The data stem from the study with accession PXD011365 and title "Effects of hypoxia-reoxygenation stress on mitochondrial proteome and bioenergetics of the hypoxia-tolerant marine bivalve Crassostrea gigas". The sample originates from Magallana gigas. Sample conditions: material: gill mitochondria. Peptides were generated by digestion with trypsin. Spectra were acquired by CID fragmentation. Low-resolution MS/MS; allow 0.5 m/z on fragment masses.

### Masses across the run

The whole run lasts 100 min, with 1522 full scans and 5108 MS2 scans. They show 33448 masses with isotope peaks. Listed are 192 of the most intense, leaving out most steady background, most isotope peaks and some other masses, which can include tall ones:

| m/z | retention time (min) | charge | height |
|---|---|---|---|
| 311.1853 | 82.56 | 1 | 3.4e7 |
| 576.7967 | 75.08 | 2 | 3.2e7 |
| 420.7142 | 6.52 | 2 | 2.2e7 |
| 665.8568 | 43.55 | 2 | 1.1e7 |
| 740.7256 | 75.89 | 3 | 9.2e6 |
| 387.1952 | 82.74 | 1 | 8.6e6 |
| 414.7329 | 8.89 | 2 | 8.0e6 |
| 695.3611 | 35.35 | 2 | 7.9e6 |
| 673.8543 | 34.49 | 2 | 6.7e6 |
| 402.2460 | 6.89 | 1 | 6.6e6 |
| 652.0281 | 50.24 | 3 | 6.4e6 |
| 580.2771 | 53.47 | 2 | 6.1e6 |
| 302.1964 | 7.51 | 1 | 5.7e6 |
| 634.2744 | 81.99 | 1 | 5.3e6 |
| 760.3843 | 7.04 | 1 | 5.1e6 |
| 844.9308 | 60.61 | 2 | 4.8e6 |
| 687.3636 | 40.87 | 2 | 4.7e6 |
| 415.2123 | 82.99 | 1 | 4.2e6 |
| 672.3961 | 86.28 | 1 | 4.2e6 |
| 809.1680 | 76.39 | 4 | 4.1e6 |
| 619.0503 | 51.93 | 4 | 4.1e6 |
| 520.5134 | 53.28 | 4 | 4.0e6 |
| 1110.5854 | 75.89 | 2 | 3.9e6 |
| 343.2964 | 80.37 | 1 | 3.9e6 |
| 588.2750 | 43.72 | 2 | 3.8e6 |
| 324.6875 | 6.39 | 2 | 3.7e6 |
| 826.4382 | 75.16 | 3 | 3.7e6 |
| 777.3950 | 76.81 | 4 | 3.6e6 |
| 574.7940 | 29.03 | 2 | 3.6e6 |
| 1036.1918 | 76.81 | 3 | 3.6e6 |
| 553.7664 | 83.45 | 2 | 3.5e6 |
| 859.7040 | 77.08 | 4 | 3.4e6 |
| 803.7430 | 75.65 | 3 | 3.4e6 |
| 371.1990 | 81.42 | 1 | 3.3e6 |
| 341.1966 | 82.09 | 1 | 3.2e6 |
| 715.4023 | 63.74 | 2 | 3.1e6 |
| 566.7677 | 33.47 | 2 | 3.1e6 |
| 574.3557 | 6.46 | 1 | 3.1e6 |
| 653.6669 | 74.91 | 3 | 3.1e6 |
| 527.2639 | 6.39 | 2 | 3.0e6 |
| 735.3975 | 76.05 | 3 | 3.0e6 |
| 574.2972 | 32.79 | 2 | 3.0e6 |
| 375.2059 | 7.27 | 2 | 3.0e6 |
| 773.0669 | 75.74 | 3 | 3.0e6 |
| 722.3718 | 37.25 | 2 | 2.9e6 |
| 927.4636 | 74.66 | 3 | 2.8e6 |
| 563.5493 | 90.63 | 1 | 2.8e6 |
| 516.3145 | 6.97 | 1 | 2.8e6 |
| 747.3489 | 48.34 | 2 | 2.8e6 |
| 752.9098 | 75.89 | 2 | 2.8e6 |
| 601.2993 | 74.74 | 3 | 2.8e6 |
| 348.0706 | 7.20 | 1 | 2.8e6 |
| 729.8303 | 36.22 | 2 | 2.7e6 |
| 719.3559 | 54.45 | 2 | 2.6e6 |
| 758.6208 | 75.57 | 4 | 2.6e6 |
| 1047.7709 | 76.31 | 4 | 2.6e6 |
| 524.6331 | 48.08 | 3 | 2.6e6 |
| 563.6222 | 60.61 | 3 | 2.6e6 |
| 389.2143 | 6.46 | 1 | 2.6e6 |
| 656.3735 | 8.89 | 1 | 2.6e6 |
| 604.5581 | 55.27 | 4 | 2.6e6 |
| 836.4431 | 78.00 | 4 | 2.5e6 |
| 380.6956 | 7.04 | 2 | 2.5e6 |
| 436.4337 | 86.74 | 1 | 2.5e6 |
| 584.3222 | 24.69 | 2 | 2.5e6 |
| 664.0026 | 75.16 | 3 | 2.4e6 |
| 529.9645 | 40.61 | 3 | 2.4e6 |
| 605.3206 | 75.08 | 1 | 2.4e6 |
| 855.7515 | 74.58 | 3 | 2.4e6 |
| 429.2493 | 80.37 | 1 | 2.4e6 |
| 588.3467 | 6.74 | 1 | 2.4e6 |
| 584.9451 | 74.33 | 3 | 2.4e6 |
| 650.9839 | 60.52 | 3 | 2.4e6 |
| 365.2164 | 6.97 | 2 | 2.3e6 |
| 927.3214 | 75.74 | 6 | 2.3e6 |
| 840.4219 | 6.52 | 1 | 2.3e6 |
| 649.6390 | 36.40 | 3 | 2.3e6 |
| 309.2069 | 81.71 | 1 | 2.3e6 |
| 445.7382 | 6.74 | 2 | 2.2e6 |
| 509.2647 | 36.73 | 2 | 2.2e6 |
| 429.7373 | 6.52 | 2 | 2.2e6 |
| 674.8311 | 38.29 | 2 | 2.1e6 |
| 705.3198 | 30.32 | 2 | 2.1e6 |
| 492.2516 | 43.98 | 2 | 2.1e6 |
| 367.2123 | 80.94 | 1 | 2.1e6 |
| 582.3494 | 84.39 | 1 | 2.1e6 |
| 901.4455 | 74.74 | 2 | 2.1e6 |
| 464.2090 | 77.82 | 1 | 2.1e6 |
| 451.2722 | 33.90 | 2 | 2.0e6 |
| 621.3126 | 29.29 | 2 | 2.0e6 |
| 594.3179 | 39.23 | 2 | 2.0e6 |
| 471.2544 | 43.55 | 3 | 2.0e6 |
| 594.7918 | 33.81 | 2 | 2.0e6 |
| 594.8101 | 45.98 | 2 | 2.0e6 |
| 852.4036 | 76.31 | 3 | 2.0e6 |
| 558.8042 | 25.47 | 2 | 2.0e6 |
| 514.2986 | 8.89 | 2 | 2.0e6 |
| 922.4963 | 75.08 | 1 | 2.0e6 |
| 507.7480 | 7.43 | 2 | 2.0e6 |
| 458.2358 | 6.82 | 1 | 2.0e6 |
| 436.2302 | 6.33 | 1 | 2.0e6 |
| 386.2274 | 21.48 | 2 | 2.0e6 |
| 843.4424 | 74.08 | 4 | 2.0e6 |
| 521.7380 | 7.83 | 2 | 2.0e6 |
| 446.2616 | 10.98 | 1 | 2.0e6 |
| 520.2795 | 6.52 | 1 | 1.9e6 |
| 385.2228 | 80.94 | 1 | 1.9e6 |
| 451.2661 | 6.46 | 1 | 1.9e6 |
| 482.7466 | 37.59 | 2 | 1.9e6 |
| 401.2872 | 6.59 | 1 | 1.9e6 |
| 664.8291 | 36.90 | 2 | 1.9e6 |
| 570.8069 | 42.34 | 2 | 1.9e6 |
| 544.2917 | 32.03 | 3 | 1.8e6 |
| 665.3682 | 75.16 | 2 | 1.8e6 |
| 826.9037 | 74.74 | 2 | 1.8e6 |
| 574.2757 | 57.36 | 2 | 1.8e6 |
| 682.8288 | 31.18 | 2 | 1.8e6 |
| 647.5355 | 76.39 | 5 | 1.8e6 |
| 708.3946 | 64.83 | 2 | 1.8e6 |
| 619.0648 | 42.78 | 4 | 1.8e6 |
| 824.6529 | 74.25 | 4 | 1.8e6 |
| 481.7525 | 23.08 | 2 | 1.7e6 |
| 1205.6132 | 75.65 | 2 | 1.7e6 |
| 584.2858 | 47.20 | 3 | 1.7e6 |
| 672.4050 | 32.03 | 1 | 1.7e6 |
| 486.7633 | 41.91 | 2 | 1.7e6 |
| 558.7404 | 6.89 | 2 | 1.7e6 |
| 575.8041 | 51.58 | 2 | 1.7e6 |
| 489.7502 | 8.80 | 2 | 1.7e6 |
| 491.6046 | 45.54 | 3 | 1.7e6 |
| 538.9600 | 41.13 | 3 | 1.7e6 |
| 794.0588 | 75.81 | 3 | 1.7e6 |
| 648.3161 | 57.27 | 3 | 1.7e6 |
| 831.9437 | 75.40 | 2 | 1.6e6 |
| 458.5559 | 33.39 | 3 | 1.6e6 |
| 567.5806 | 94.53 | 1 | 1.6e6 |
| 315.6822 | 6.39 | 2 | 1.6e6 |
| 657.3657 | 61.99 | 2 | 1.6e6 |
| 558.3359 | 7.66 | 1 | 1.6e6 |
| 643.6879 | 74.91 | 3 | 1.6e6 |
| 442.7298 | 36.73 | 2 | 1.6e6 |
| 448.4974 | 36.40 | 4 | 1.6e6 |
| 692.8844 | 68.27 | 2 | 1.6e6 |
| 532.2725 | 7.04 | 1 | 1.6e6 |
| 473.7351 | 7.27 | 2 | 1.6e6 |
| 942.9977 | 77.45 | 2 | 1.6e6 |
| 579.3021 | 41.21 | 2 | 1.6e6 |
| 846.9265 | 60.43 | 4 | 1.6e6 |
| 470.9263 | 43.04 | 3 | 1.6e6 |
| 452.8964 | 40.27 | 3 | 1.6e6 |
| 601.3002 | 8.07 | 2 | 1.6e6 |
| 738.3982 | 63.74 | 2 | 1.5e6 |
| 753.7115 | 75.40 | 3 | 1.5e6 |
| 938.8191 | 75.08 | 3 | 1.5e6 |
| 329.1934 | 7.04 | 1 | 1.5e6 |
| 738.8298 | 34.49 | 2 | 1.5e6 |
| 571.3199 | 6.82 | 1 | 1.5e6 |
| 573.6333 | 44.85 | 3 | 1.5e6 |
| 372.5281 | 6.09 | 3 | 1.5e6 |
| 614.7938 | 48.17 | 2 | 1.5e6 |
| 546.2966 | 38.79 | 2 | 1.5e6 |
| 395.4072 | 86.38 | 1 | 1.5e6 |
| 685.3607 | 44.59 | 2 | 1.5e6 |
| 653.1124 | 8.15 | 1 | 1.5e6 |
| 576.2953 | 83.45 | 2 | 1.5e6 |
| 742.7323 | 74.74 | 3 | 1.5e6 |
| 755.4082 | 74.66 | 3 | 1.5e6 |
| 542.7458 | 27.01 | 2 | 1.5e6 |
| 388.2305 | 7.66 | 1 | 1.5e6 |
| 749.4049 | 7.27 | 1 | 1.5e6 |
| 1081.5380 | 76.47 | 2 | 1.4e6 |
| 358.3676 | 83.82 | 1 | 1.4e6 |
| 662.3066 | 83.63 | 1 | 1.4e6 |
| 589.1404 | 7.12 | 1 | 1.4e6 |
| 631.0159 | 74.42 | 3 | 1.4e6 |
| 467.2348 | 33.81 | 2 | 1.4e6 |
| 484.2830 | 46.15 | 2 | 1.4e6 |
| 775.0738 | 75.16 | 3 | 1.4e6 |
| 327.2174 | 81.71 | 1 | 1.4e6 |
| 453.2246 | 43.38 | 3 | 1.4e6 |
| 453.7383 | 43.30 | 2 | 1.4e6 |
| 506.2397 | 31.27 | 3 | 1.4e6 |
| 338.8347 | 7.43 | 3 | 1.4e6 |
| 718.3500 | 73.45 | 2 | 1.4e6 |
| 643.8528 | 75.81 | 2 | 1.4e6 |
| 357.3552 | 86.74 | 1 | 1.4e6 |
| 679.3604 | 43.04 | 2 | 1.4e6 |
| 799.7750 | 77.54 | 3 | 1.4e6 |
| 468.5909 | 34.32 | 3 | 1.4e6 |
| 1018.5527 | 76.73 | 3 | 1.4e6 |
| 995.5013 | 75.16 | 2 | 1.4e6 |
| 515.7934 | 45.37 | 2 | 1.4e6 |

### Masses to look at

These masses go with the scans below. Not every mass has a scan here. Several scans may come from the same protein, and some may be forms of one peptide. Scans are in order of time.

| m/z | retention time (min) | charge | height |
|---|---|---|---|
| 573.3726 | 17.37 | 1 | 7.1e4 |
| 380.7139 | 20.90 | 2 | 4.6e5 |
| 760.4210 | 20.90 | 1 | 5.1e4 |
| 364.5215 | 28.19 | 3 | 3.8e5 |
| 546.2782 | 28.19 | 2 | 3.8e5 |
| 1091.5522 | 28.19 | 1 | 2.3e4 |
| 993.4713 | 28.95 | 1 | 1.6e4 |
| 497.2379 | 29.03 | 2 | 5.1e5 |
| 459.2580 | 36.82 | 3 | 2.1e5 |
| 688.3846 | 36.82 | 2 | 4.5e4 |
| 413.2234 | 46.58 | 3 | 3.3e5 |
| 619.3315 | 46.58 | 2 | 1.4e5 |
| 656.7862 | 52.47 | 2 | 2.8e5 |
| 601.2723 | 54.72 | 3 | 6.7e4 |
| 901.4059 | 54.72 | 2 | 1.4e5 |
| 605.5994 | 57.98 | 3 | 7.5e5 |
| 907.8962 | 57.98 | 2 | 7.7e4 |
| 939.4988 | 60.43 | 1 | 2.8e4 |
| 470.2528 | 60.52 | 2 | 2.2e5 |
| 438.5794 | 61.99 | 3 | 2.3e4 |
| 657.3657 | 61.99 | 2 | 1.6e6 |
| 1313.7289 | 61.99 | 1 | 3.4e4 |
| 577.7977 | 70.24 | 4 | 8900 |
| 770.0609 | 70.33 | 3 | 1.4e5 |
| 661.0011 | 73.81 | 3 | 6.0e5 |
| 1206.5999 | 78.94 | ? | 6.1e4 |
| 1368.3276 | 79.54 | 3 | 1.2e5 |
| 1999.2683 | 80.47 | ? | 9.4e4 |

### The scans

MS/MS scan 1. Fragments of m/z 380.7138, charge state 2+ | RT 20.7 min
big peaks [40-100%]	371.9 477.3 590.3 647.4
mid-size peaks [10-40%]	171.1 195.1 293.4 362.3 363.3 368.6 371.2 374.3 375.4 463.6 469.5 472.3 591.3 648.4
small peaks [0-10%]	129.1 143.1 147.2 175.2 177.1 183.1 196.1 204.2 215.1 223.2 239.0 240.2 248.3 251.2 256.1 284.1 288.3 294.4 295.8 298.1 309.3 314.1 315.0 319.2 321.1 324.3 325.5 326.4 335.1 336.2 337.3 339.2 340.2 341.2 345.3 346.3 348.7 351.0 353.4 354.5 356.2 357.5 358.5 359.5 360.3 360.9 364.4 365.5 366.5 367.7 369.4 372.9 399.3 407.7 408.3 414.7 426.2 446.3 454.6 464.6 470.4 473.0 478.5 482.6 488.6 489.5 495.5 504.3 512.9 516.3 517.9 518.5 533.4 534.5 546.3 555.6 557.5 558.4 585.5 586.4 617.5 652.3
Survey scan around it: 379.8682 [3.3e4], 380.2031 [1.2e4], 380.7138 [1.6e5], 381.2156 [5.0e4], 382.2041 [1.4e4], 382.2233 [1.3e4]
Match: LGLDNTK, probability 0.98
From: Aminopeptidase N (A0A8W8MFB7, Magallana gigas)
Interpreted peaks: y5 590.3 | y6 647.4 | precursor-H2O²⁺ 371.9 | y4 477.3 | y3 362.3 | b2 171.1 | y5 M+1 591.3 | y6 M+1 648.4 | b4 399.3 | y5²⁺ 295.8 | y3-NH3 345.3 | y1-H2O 129.1 | y1 147.2 | y2 248.3

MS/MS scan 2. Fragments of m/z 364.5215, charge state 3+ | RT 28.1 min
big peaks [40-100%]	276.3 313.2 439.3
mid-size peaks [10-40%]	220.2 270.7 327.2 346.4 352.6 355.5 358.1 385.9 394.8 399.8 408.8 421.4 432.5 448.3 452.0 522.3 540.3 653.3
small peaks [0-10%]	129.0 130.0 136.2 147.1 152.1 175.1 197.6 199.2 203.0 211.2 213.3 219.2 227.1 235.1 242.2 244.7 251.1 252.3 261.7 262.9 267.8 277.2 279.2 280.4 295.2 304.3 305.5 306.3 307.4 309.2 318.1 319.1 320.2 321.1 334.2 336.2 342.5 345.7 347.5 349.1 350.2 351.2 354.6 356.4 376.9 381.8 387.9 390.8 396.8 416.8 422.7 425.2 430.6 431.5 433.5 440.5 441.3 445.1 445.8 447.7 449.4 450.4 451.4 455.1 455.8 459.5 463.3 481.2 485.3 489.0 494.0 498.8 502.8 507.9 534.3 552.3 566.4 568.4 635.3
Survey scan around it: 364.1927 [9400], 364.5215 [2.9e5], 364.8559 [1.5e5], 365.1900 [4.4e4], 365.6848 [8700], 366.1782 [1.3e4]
Match: SSHLDIYTR, probability 0.99
From: Aminopeptidase N (A0A8W8MFB7, Magallana gigas)
Interpreted peaks: y3 439.3 | y2 276.3 | b5 540.3 | y3²⁺ 220.2 | b6²⁺ 327.2 | b6 653.3 | y3-H2O 421.4 | b5²⁺ 270.7 | b7²⁺ 408.8 | b5-H2O 522.3 | b7-H2O²⁺ 399.8 | y4-H2O²⁺ 267.8 | imm. Y 136.2 | b5-H2O²⁺ 261.7 | y4 552.3 | b4 425.2 | y3 M+1 440.5

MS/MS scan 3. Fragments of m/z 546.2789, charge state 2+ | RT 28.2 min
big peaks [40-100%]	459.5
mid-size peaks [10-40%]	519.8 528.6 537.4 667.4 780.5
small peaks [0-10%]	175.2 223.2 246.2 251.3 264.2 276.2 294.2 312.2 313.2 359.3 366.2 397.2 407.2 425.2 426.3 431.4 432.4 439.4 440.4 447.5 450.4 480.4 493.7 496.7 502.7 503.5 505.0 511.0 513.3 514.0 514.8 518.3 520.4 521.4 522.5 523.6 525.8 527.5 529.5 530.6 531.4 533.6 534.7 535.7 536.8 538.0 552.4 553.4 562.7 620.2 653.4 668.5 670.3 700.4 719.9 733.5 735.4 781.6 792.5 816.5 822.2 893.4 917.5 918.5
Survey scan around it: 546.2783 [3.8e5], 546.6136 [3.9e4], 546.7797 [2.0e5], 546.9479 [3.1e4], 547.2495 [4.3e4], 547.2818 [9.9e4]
The same neutral mass as scan 2, in a different charge state and at about the same time. Recurring here: that scan's b4, b6, y2, y3 and y4.
Match: SSHLDIYTR, probability 0.99
From: Aminopeptidase N (A0A8W8MFB7, Magallana gigas)
Interpreted peaks: y7²⁺ or b8²⁺ 459.5 | y5 667.4 | y6 780.5 | precursor-H2O²⁺ 537.4 | b3 312.2 | b4 425.2 | y5 M+1 668.5 | y6 M+1 781.6 | y2 276.2 | y3 439.4 | b3-H2O 294.2 | y4 552.4 | b6 653.4 | y3 M+1 440.4 | b4 M+1 426.3 | y4 M+1 553.4

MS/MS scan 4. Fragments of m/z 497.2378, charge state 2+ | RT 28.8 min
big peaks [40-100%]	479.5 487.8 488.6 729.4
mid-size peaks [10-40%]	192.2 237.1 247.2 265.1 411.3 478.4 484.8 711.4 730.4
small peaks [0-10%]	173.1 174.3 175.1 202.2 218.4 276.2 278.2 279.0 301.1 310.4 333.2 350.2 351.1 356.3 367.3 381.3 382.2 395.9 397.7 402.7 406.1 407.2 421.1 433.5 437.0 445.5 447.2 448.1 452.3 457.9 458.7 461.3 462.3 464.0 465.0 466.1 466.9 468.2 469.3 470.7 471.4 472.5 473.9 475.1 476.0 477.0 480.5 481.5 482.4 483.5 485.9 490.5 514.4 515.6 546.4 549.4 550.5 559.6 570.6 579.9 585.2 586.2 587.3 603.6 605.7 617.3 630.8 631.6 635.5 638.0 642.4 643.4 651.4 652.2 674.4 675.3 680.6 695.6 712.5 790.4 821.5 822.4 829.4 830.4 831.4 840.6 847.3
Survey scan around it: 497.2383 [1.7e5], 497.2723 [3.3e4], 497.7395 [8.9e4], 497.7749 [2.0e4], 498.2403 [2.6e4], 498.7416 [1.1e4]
Match: YTSQFGYK, probability 0.99
From: Aminopeptidase N (A0A8W8MFB7, Magallana gigas)
Interpreted peaks: y6 729.4 | precursor-H2O²⁺ 488.6 | b2 265.1 | y6 M+1 730.4 | a2 237.1 | y6-H2O 711.4 | b2-H2O 247.2 | y7 or b7-NH3 830.4 | y4 514.4 | y3 367.3 | y5 642.4 | b7-H2O 829.4 | y5 M+1 643.4

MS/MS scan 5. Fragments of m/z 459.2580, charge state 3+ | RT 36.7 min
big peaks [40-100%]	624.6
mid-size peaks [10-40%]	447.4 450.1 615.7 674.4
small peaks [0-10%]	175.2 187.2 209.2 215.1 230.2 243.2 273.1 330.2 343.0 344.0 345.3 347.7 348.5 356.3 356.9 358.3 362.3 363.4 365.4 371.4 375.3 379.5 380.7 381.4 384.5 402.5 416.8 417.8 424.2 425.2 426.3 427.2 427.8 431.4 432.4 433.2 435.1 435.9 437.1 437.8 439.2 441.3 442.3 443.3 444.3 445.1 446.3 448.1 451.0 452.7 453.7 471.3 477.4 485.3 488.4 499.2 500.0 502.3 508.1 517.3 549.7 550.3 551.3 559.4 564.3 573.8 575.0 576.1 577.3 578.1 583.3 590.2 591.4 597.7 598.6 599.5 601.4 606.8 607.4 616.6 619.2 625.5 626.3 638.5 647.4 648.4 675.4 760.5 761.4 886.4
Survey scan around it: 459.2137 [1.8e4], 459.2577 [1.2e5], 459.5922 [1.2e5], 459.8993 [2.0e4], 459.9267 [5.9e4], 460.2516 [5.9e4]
Compared with scan 1, the neutral mass is about 615.34 Da heavier. Recurring here: scan 1's y3, y4 and y6.
Match: KPFDKLGLDNTK, probability 0.99
From: Aminopeptidase N (A0A8W8MFB7, Magallana gigas)
Interpreted peaks: y11²⁺ 624.6 | b11²⁺ or y11-H2O²⁺ 615.7 | b8²⁺ 450.1 | y6 647.4 | precursor-H2O³⁺ 453.7 | y10²⁺ 576.1 | y3 362.3 | b6²⁺ 365.4 | y8²⁺ 445.1 | b9²⁺ 508.1 | y6 M+1 648.4 | y4 477.4 | b4 488.4 | y7 760.5 | y3 M+1 363.4 | y7 M+1 761.4

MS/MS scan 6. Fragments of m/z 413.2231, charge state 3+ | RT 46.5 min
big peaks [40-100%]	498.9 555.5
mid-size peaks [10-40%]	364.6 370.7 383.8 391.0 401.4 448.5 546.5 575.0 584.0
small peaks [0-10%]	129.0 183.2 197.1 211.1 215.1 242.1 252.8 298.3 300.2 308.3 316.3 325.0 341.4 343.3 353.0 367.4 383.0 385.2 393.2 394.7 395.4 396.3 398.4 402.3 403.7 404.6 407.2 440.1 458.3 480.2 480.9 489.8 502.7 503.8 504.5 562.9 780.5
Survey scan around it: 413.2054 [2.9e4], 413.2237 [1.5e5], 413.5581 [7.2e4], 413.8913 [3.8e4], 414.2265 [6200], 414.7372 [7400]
Match: AGLTDYLNSKR, probability 0.99
From: Aminopeptidase N (A0A8W8MFB7, Magallana gigas)
Interpreted peaks: y8²⁺ 498.9 | y9²⁺ 555.5 | y10²⁺ 584.0 | y9³⁺ 370.7 | y7²⁺ 448.5 | y10-H2O²⁺ 575.0 | y9-H2O²⁺ 546.5 | y6²⁺ 391.0 | y9-H2O³⁺ 364.6 | y10-H2O³⁺ 383.8 | b3 242.1 | b2 129.0 | precursor-H2O³⁺ 407.2 | b4 343.3 | b5 458.3 | b4-H2O 325.0 | y4 504.5

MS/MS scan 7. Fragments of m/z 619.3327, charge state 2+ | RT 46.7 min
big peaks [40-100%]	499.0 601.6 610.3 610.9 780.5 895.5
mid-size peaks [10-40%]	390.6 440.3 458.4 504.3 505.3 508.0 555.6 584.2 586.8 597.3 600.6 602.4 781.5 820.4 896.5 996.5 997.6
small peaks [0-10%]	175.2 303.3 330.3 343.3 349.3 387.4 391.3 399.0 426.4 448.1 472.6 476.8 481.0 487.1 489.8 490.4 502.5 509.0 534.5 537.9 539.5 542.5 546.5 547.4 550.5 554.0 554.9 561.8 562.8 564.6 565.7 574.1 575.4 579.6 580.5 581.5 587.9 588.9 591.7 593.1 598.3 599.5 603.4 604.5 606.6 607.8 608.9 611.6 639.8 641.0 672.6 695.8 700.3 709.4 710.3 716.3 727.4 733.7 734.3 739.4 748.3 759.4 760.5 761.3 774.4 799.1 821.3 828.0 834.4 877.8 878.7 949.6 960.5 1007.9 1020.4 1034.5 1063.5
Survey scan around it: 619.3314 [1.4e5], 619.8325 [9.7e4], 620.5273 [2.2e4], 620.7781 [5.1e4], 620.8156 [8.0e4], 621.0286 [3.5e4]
The same neutral mass as scan 6, at another charge and at about the same time. The peaks in common include scan 6's b4, b5, y4, y8²⁺, y9²⁺ and y10²⁺.
Match: AGLTDYLNSKR, probability 0.99
From: Aminopeptidase N (A0A8W8MFB7, Magallana gigas)
Interpreted peaks: precursor-H2O²⁺ 610.3 | y6 780.5 | y8²⁺ 499.0 | y7 895.5 | y4 504.3 | y9²⁺ 555.6 | y6 M+1 781.5 | y10²⁺ 584.2 | y8 996.5 | b5 458.4 | y8 M+1 997.6 | y7 M+1 896.5 | b5-H2O 440.3 | y4 M+1 505.3 | b7 734.3 | y5-H2O 599.5 | b4 343.3 | y2 303.3 | y1 175.2 | b10 1063.5

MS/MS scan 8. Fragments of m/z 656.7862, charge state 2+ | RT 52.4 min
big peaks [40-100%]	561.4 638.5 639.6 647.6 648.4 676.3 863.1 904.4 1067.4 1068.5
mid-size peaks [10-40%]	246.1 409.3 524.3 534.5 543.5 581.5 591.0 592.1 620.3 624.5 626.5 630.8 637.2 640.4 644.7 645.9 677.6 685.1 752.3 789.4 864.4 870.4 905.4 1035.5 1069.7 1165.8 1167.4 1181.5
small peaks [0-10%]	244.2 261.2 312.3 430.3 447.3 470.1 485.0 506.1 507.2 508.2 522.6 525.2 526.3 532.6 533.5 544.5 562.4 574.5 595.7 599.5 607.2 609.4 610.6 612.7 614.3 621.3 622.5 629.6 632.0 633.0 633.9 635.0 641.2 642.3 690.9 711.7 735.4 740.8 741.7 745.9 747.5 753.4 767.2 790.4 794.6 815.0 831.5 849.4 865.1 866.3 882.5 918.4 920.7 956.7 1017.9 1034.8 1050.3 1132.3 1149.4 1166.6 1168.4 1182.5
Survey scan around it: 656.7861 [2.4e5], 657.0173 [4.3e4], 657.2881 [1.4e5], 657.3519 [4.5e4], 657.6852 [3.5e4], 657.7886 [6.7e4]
Match: MNYDLDNWNK, probability 0.99
From: Aminopeptidase N (A0A8W8MFB7, Magallana gigas)
Interpreted peaks: y8 1067.4 | y5 676.3 | y7 904.4 | y8 M+1 1068.5 | precursor-H2O²⁺ 647.6 | y4 561.4 | y6 789.4 | b5 637.2 | b4 524.3 | b2 246.1 | b6 752.3 | b5-NH3 620.3 | y8²⁺ 534.5 | b3 409.3 | y7 M+1 905.4 | y9 1181.5 | y6 M+1 790.4 | b7-NH3 849.4 | y2 261.2 | b6-NH3 735.4 | y3 447.3 | b9-NH3 1149.4 | b9 1166.6 | b5-NH3 M+1 621.3 | b4-NH3 507.2 | b4 M+1 525.2 | b7 866.3 | b6 M+1 753.4 | y2-NH3 244.2 | y4 M+1 562.4 | b4-H2O 506.1 | y9 M+1 1182.5

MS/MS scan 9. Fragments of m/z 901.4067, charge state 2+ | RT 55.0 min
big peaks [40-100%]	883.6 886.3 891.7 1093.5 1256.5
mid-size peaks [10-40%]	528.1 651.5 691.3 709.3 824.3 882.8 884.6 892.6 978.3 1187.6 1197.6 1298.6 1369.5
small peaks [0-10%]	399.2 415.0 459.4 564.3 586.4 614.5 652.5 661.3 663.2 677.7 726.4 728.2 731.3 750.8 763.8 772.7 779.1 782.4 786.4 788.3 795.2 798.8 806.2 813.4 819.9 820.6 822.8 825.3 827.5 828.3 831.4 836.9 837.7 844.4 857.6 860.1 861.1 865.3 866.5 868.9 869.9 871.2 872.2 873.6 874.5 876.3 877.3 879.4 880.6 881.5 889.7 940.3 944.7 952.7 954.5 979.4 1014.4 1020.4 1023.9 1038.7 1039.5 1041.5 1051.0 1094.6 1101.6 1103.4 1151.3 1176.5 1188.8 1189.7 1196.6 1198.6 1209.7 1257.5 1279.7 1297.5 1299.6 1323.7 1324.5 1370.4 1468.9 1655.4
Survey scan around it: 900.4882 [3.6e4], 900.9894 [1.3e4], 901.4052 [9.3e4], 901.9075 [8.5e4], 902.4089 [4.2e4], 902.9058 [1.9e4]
Match: ETAMLYDPVMSSESNK, probability 0.99
From: Aminopeptidase N (A0A8W8MFB7, Magallana gigas)
Interpreted peaks: y10 1093.5 | y11 1256.5 | y9 978.3 | b7 824.3 | y6 651.5 | y12 1369.5 | b6 709.3 | b5-H2O 528.1 | b6-H2O 691.3 | y7 782.4 | y11 M+1 1257.5 | y5 564.3 | b9 1020.4 | y8 881.5 | y9 M+1 979.4 | y10 M+1 1094.6 | b7 M+1 825.3 | y12 M+1 1370.4 | b7-H2O 806.2 | y6 M+1 652.5

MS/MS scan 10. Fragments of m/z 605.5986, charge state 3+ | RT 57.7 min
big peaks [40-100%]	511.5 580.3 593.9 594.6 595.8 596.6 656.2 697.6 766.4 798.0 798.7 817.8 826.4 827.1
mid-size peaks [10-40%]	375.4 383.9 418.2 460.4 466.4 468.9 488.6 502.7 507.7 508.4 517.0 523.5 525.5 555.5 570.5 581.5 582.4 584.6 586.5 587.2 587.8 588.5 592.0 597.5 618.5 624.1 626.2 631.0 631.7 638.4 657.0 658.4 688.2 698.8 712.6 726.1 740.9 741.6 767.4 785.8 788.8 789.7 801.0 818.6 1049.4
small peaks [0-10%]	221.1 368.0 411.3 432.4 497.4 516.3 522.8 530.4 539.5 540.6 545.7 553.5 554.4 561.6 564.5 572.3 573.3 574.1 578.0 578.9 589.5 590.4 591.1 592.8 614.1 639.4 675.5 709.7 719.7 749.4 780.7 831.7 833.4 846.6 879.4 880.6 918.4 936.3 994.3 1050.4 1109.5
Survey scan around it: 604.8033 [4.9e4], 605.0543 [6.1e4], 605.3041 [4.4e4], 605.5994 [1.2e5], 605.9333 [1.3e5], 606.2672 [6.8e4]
Match: YGNSFHDDLWNSMTK, probability 0.99
From: Aminopeptidase N (A0A8W8MFB7, Magallana gigas)
Interpreted peaks: y13²⁺ 798.0 | y5 580.3 | y14²⁺ 826.4 | y6 766.4 | y11²⁺ 697.6 | y12²⁺ 740.9 | b9 1049.4 | y5 M+1 581.5 | y6 M+1 767.4 | b8²⁺ 468.9 | y4 466.4 | b9²⁺ 525.5 | y10²⁺ 624.1 | b10²⁺ 618.5 | y9²⁺ 555.5 | b9 M+1 1050.4 | b2 221.1 | y9 1109.5 | b11²⁺ 675.5 | y7 879.4 | b7²⁺ 411.3 | b8-H2O 918.4 | y6-NH3 749.4 | b8 936.3 | y8 994.3

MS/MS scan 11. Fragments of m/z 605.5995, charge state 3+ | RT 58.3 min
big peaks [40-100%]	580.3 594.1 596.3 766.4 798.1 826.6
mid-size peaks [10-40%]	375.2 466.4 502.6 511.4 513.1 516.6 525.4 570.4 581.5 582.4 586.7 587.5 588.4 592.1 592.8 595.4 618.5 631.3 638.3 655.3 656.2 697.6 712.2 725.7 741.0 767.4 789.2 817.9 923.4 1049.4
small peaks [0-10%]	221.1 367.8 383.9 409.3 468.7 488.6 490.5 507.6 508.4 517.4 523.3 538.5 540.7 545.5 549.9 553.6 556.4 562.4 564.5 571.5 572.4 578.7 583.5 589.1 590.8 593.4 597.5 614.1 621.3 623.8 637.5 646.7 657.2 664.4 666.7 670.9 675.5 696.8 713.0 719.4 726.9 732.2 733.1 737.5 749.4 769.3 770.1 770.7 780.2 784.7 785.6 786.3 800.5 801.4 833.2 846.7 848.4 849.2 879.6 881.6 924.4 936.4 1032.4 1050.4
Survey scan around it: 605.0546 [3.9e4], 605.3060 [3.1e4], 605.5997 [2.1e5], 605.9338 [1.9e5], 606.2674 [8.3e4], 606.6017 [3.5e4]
Same precursor as scan 10. Shared peaks include scan 10's y5, y6, y7, y10²⁺, y11²⁺, y12²⁺, y13²⁺ and y14²⁺.
Match: YGNSFHDDLWNSMTK, probability 0.99
From: Aminopeptidase N (A0A8W8MFB7, Magallana gigas)
Interpreted peaks: y14²⁺ 826.6 | y13²⁺ 798.1 | y6 766.4 | y5 580.3 | y12²⁺ 741.0 | y11²⁺ 697.6 | b9²⁺ 525.4 | y4 466.4 | b9 1049.4 | y6 M+1 767.4 | b10²⁺ 618.5 | b8²⁺ 468.7 | y10²⁺ 623.8 | b11²⁺ 675.5 | y7 879.6 | b9 M+1 1050.4 | b8 936.4 | b2 221.1

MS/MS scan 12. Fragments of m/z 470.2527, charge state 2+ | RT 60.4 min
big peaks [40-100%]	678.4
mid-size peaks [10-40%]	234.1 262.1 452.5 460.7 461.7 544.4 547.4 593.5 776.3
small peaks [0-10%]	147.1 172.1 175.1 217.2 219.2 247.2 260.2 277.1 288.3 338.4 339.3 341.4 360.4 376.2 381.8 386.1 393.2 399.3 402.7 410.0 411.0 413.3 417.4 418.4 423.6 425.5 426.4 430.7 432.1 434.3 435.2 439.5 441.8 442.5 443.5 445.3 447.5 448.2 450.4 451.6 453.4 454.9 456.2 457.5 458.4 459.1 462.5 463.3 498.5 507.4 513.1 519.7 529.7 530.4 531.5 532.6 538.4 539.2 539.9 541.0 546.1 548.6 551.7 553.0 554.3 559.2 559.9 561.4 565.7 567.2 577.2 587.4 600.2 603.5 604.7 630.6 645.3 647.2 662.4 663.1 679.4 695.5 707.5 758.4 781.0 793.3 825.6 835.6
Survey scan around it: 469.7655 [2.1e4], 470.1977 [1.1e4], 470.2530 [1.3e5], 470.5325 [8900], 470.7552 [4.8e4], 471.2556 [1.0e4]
Match: NFMSSLLK, probability 0.95
From: Aminopeptidase N (A0A8W8MFB7, Magallana gigas)
Interpreted peaks: y6 678.4 | precursor-H2O²⁺ 461.7 | a2 234.1 | b2 262.1 | y5 547.4 | b7-NH3 776.3 | b3 393.2 | y7²⁺ 413.3 | b7 793.3 | y7 825.6 | y5 M+1 548.6 | y5-NH3 530.4 | b6-H2O 662.4 | y6 M+1 679.4 | y1 147.1 | y2 260.2 | y5-NH3 M+1 531.5

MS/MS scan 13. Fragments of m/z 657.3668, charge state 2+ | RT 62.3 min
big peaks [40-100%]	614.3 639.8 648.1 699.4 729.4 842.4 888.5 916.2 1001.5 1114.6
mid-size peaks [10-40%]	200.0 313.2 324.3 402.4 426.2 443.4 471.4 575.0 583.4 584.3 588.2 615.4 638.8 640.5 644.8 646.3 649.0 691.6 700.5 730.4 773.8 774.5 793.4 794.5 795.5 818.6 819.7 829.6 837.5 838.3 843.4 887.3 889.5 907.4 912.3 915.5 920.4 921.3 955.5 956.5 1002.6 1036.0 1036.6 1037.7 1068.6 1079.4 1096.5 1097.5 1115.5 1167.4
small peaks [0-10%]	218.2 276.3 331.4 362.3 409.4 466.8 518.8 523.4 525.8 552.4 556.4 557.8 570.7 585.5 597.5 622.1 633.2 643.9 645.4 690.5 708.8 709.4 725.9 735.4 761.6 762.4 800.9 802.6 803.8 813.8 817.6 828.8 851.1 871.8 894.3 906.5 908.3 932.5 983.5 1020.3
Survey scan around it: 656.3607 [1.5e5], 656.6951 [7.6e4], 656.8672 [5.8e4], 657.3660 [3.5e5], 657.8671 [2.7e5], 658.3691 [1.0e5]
Match: AQLINDAWALAK, probability 0.99
From: Aminopeptidase N (A0A8W8MFB7, Magallana gigas)
Interpreted peaks: y10 1114.6 | y8 888.5 | y9 1001.5 | precursor-H2O²⁺ 648.1 | b3 313.2 | y5 588.2 | b2 200.0 | y10 M+1 1115.5 | b10 1096.5 | y8 M+1 889.5 | y9 M+1 1002.6 | y4 402.4 | b4 426.2 | b10 M+1 1097.5 | y7 774.5 | b10-NH3 1079.4 | b9 or y9-H2O 983.5 | y2 218.2 | y10²⁺ 557.8 | b5-NH3 523.4 | b7-NH3 709.4 | b8-H2O 894.3 | y3 331.4

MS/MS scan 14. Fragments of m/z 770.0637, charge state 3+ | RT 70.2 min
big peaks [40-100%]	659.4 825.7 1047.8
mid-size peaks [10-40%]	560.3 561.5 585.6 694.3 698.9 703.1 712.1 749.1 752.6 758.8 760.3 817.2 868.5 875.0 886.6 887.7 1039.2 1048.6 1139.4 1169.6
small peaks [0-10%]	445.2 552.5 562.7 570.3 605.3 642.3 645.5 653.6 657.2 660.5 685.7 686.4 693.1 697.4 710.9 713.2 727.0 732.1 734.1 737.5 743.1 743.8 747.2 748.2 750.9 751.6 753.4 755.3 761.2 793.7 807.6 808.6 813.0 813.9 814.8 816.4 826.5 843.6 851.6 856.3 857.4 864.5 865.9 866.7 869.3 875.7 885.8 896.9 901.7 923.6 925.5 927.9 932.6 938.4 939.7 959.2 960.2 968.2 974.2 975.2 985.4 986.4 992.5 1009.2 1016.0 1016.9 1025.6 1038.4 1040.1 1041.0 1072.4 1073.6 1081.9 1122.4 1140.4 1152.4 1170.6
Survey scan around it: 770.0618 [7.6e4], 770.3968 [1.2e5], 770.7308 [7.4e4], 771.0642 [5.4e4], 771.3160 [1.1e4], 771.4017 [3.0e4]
Match: TIFDKWM[+15.9949]SNPSVNLVDANLK, probability 0.98
From: Aminopeptidase N (A0A8W8MFB7, Magallana gigas)
Interpreted peaks: y18²⁺ 1047.8 | b14²⁺ 825.7 | y6 659.4 | y11²⁺ 585.6 | y8 886.6 | b12-H2O²⁺ 703.1 | b9 1139.4 | y8-H2O 868.5 | y5 560.3 | b15²⁺ 875.0 | y11 1169.6 | y18³⁺ 698.9 | y8 M+1 887.7 | b12²⁺ 712.1 | b13-NH3²⁺ or b13-H2O²⁺ 760.3 | y9 985.4 | b17²⁺ 968.2 | b14-H2O²⁺ 816.4 | b11-H2O²⁺ 653.6 | y4 445.2 | y6 M+1 660.5 | y11 M+1 1170.6 | b7 938.4 | b9 M+1 1140.4 | y8-H2O M+1 869.3 | b8 1025.6 | y9 M+1 986.4 | b5 605.3

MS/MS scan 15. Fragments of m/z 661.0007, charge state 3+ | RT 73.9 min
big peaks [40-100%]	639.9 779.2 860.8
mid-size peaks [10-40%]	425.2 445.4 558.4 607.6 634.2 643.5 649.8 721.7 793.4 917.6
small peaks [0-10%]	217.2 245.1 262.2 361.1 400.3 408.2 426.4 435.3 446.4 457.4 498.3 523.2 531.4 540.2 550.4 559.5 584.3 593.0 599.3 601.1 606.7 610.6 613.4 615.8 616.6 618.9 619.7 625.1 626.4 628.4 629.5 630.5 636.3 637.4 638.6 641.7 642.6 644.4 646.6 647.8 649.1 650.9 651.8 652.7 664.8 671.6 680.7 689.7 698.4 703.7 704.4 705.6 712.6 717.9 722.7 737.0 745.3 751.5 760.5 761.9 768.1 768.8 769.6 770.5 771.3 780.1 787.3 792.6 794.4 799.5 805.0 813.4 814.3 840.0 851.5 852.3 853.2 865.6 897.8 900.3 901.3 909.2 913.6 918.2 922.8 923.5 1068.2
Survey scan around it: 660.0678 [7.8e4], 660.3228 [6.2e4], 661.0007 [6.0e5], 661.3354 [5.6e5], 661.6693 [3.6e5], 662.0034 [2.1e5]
Match: M[+15.9949]NYDLDNWNKLIGQLK, probability 0.99
From: Aminopeptidase N (A0A8W8MFB7, Magallana gigas)
Interpreted peaks: y14²⁺ 860.8 | y13²⁺ 779.2 | y10²⁺ 607.6 | y12²⁺ 721.7 | y15²⁺ 917.6 | y5 558.4 | y4 445.4 | b3 425.2 | b2 262.2 | b3-NH3 408.2 | b4-NH3 523.2 | b4 540.2 | y8²⁺ 457.4 | y5 M+1 559.5 | b5-NH3 636.3 | y8 913.6 | y9²⁺ 550.4 | y4 M+1 446.4 | b2-NH3 245.1 | b3 M+1 426.4

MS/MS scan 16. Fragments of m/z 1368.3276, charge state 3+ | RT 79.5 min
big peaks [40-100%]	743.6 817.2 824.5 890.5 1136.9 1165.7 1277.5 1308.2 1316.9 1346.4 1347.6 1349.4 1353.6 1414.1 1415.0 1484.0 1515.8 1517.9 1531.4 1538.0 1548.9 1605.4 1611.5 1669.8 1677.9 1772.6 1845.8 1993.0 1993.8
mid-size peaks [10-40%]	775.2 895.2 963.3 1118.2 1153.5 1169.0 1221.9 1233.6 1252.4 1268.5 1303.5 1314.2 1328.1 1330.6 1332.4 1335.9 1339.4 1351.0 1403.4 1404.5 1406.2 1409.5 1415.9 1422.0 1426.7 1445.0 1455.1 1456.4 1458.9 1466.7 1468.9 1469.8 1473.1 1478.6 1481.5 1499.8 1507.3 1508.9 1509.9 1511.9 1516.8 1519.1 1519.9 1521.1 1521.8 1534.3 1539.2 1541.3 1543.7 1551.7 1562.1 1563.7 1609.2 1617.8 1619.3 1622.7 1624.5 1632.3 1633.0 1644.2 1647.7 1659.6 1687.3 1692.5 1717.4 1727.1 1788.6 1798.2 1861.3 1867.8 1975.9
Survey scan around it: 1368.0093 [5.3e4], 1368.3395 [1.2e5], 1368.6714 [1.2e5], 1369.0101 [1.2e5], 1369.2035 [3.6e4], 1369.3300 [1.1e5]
Match: AGELPMEIALQTIEYLGSEMDYVPWQAAQTELSYVR with an M+1 precursor, probability 0.35; alternatively none of these, probability 0.65
From: Aminopeptidase N (A0A8W8MFB7, Magallana gigas), if the peptide is right
Interpreted peaks: y13 1548.9 | y20²⁺ 1165.7 | y19²⁺ 1136.9 | y22²⁺ 1303.5 | y26²⁺ 1539.2 | b11 1153.5 | b15 or b30-H2O²⁺ 1659.6 | y13²⁺ 775.2 | y14 1647.7 | y21²⁺ 1221.9

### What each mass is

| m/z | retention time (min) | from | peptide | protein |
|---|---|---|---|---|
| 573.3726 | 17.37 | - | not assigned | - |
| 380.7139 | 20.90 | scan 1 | LGLDNTK | Aminopeptidase N (A0A8W8MFB7) |
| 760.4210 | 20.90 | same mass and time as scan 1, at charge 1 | LGLDNTK | Aminopeptidase N (A0A8W8MFB7) |
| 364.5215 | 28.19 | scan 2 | SSHLDIYTR | Aminopeptidase N (A0A8W8MFB7) |
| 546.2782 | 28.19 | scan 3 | SSHLDIYTR | Aminopeptidase N (A0A8W8MFB7) |
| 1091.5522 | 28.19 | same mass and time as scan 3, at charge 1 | SSHLDIYTR | Aminopeptidase N (A0A8W8MFB7) |
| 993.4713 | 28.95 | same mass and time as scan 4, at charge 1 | YTSQFGYK | Aminopeptidase N (A0A8W8MFB7) |
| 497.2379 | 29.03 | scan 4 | YTSQFGYK | Aminopeptidase N (A0A8W8MFB7) |
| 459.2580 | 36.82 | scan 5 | KPFDKLGLDNTK | Aminopeptidase N (A0A8W8MFB7) |
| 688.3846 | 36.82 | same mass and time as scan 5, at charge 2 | KPFDKLGLDNTK | Aminopeptidase N (A0A8W8MFB7) |
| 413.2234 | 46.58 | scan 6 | AGLTDYLNSKR | Aminopeptidase N (A0A8W8MFB7) |
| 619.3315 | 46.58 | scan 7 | AGLTDYLNSKR | Aminopeptidase N (A0A8W8MFB7) |
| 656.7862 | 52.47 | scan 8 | MNYDLDNWNK | Aminopeptidase N (A0A8W8MFB7) |
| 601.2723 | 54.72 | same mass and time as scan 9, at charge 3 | ETAMLYDPVMSSESNK | Aminopeptidase N (A0A8W8MFB7) |
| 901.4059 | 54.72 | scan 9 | ETAMLYDPVMSSESNK | Aminopeptidase N (A0A8W8MFB7) |
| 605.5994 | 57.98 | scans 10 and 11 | YGNSFHDDLWNSMTK | Aminopeptidase N (A0A8W8MFB7) |
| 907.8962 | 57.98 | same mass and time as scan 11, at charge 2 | YGNSFHDDLWNSMTK | Aminopeptidase N (A0A8W8MFB7) |
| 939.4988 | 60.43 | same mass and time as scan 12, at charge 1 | NFMSSLLK | Aminopeptidase N (A0A8W8MFB7) |
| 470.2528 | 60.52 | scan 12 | NFMSSLLK | Aminopeptidase N (A0A8W8MFB7) |
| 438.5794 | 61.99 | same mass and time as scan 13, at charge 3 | AQLINDAWALAK | Aminopeptidase N (A0A8W8MFB7) |
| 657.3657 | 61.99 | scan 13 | AQLINDAWALAK | Aminopeptidase N (A0A8W8MFB7) |
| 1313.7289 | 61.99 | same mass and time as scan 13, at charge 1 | AQLINDAWALAK | Aminopeptidase N (A0A8W8MFB7) |
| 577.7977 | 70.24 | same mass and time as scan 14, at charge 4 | TIFDKWM[+15.9949]SNPSVNLVDANLK | Aminopeptidase N (A0A8W8MFB7) |
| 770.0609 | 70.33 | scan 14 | TIFDKWM[+15.9949]SNPSVNLVDANLK | Aminopeptidase N (A0A8W8MFB7) |
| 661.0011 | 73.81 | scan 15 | M[+15.9949]NYDLDNWNKLIGQLK | Aminopeptidase N (A0A8W8MFB7) |
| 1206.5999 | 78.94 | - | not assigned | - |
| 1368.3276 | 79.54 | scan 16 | AGELPMEIALQTIEYLGSEMDYVPWQAAQTELSYVR with an M+1 precursor (only a guess) | Aminopeptidase N (A0A8W8MFB7), if the peptide is right |
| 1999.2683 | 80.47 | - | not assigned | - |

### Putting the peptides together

- Scans 1, 2, 3, 4, 5, 6, 7, 8, 9, 10, 11, 12, 13, 14 and 15: 12 peptides of Aminopeptidase N (A0A8W8MFB7, Magallana gigas). These scans cover residues 2193-2208, 2324-2349, 2405-2412, 2466-2481, 2493-2504, 2554-2582 and 2603-2622 of its 3686 residues. Scan 16 may belong here too.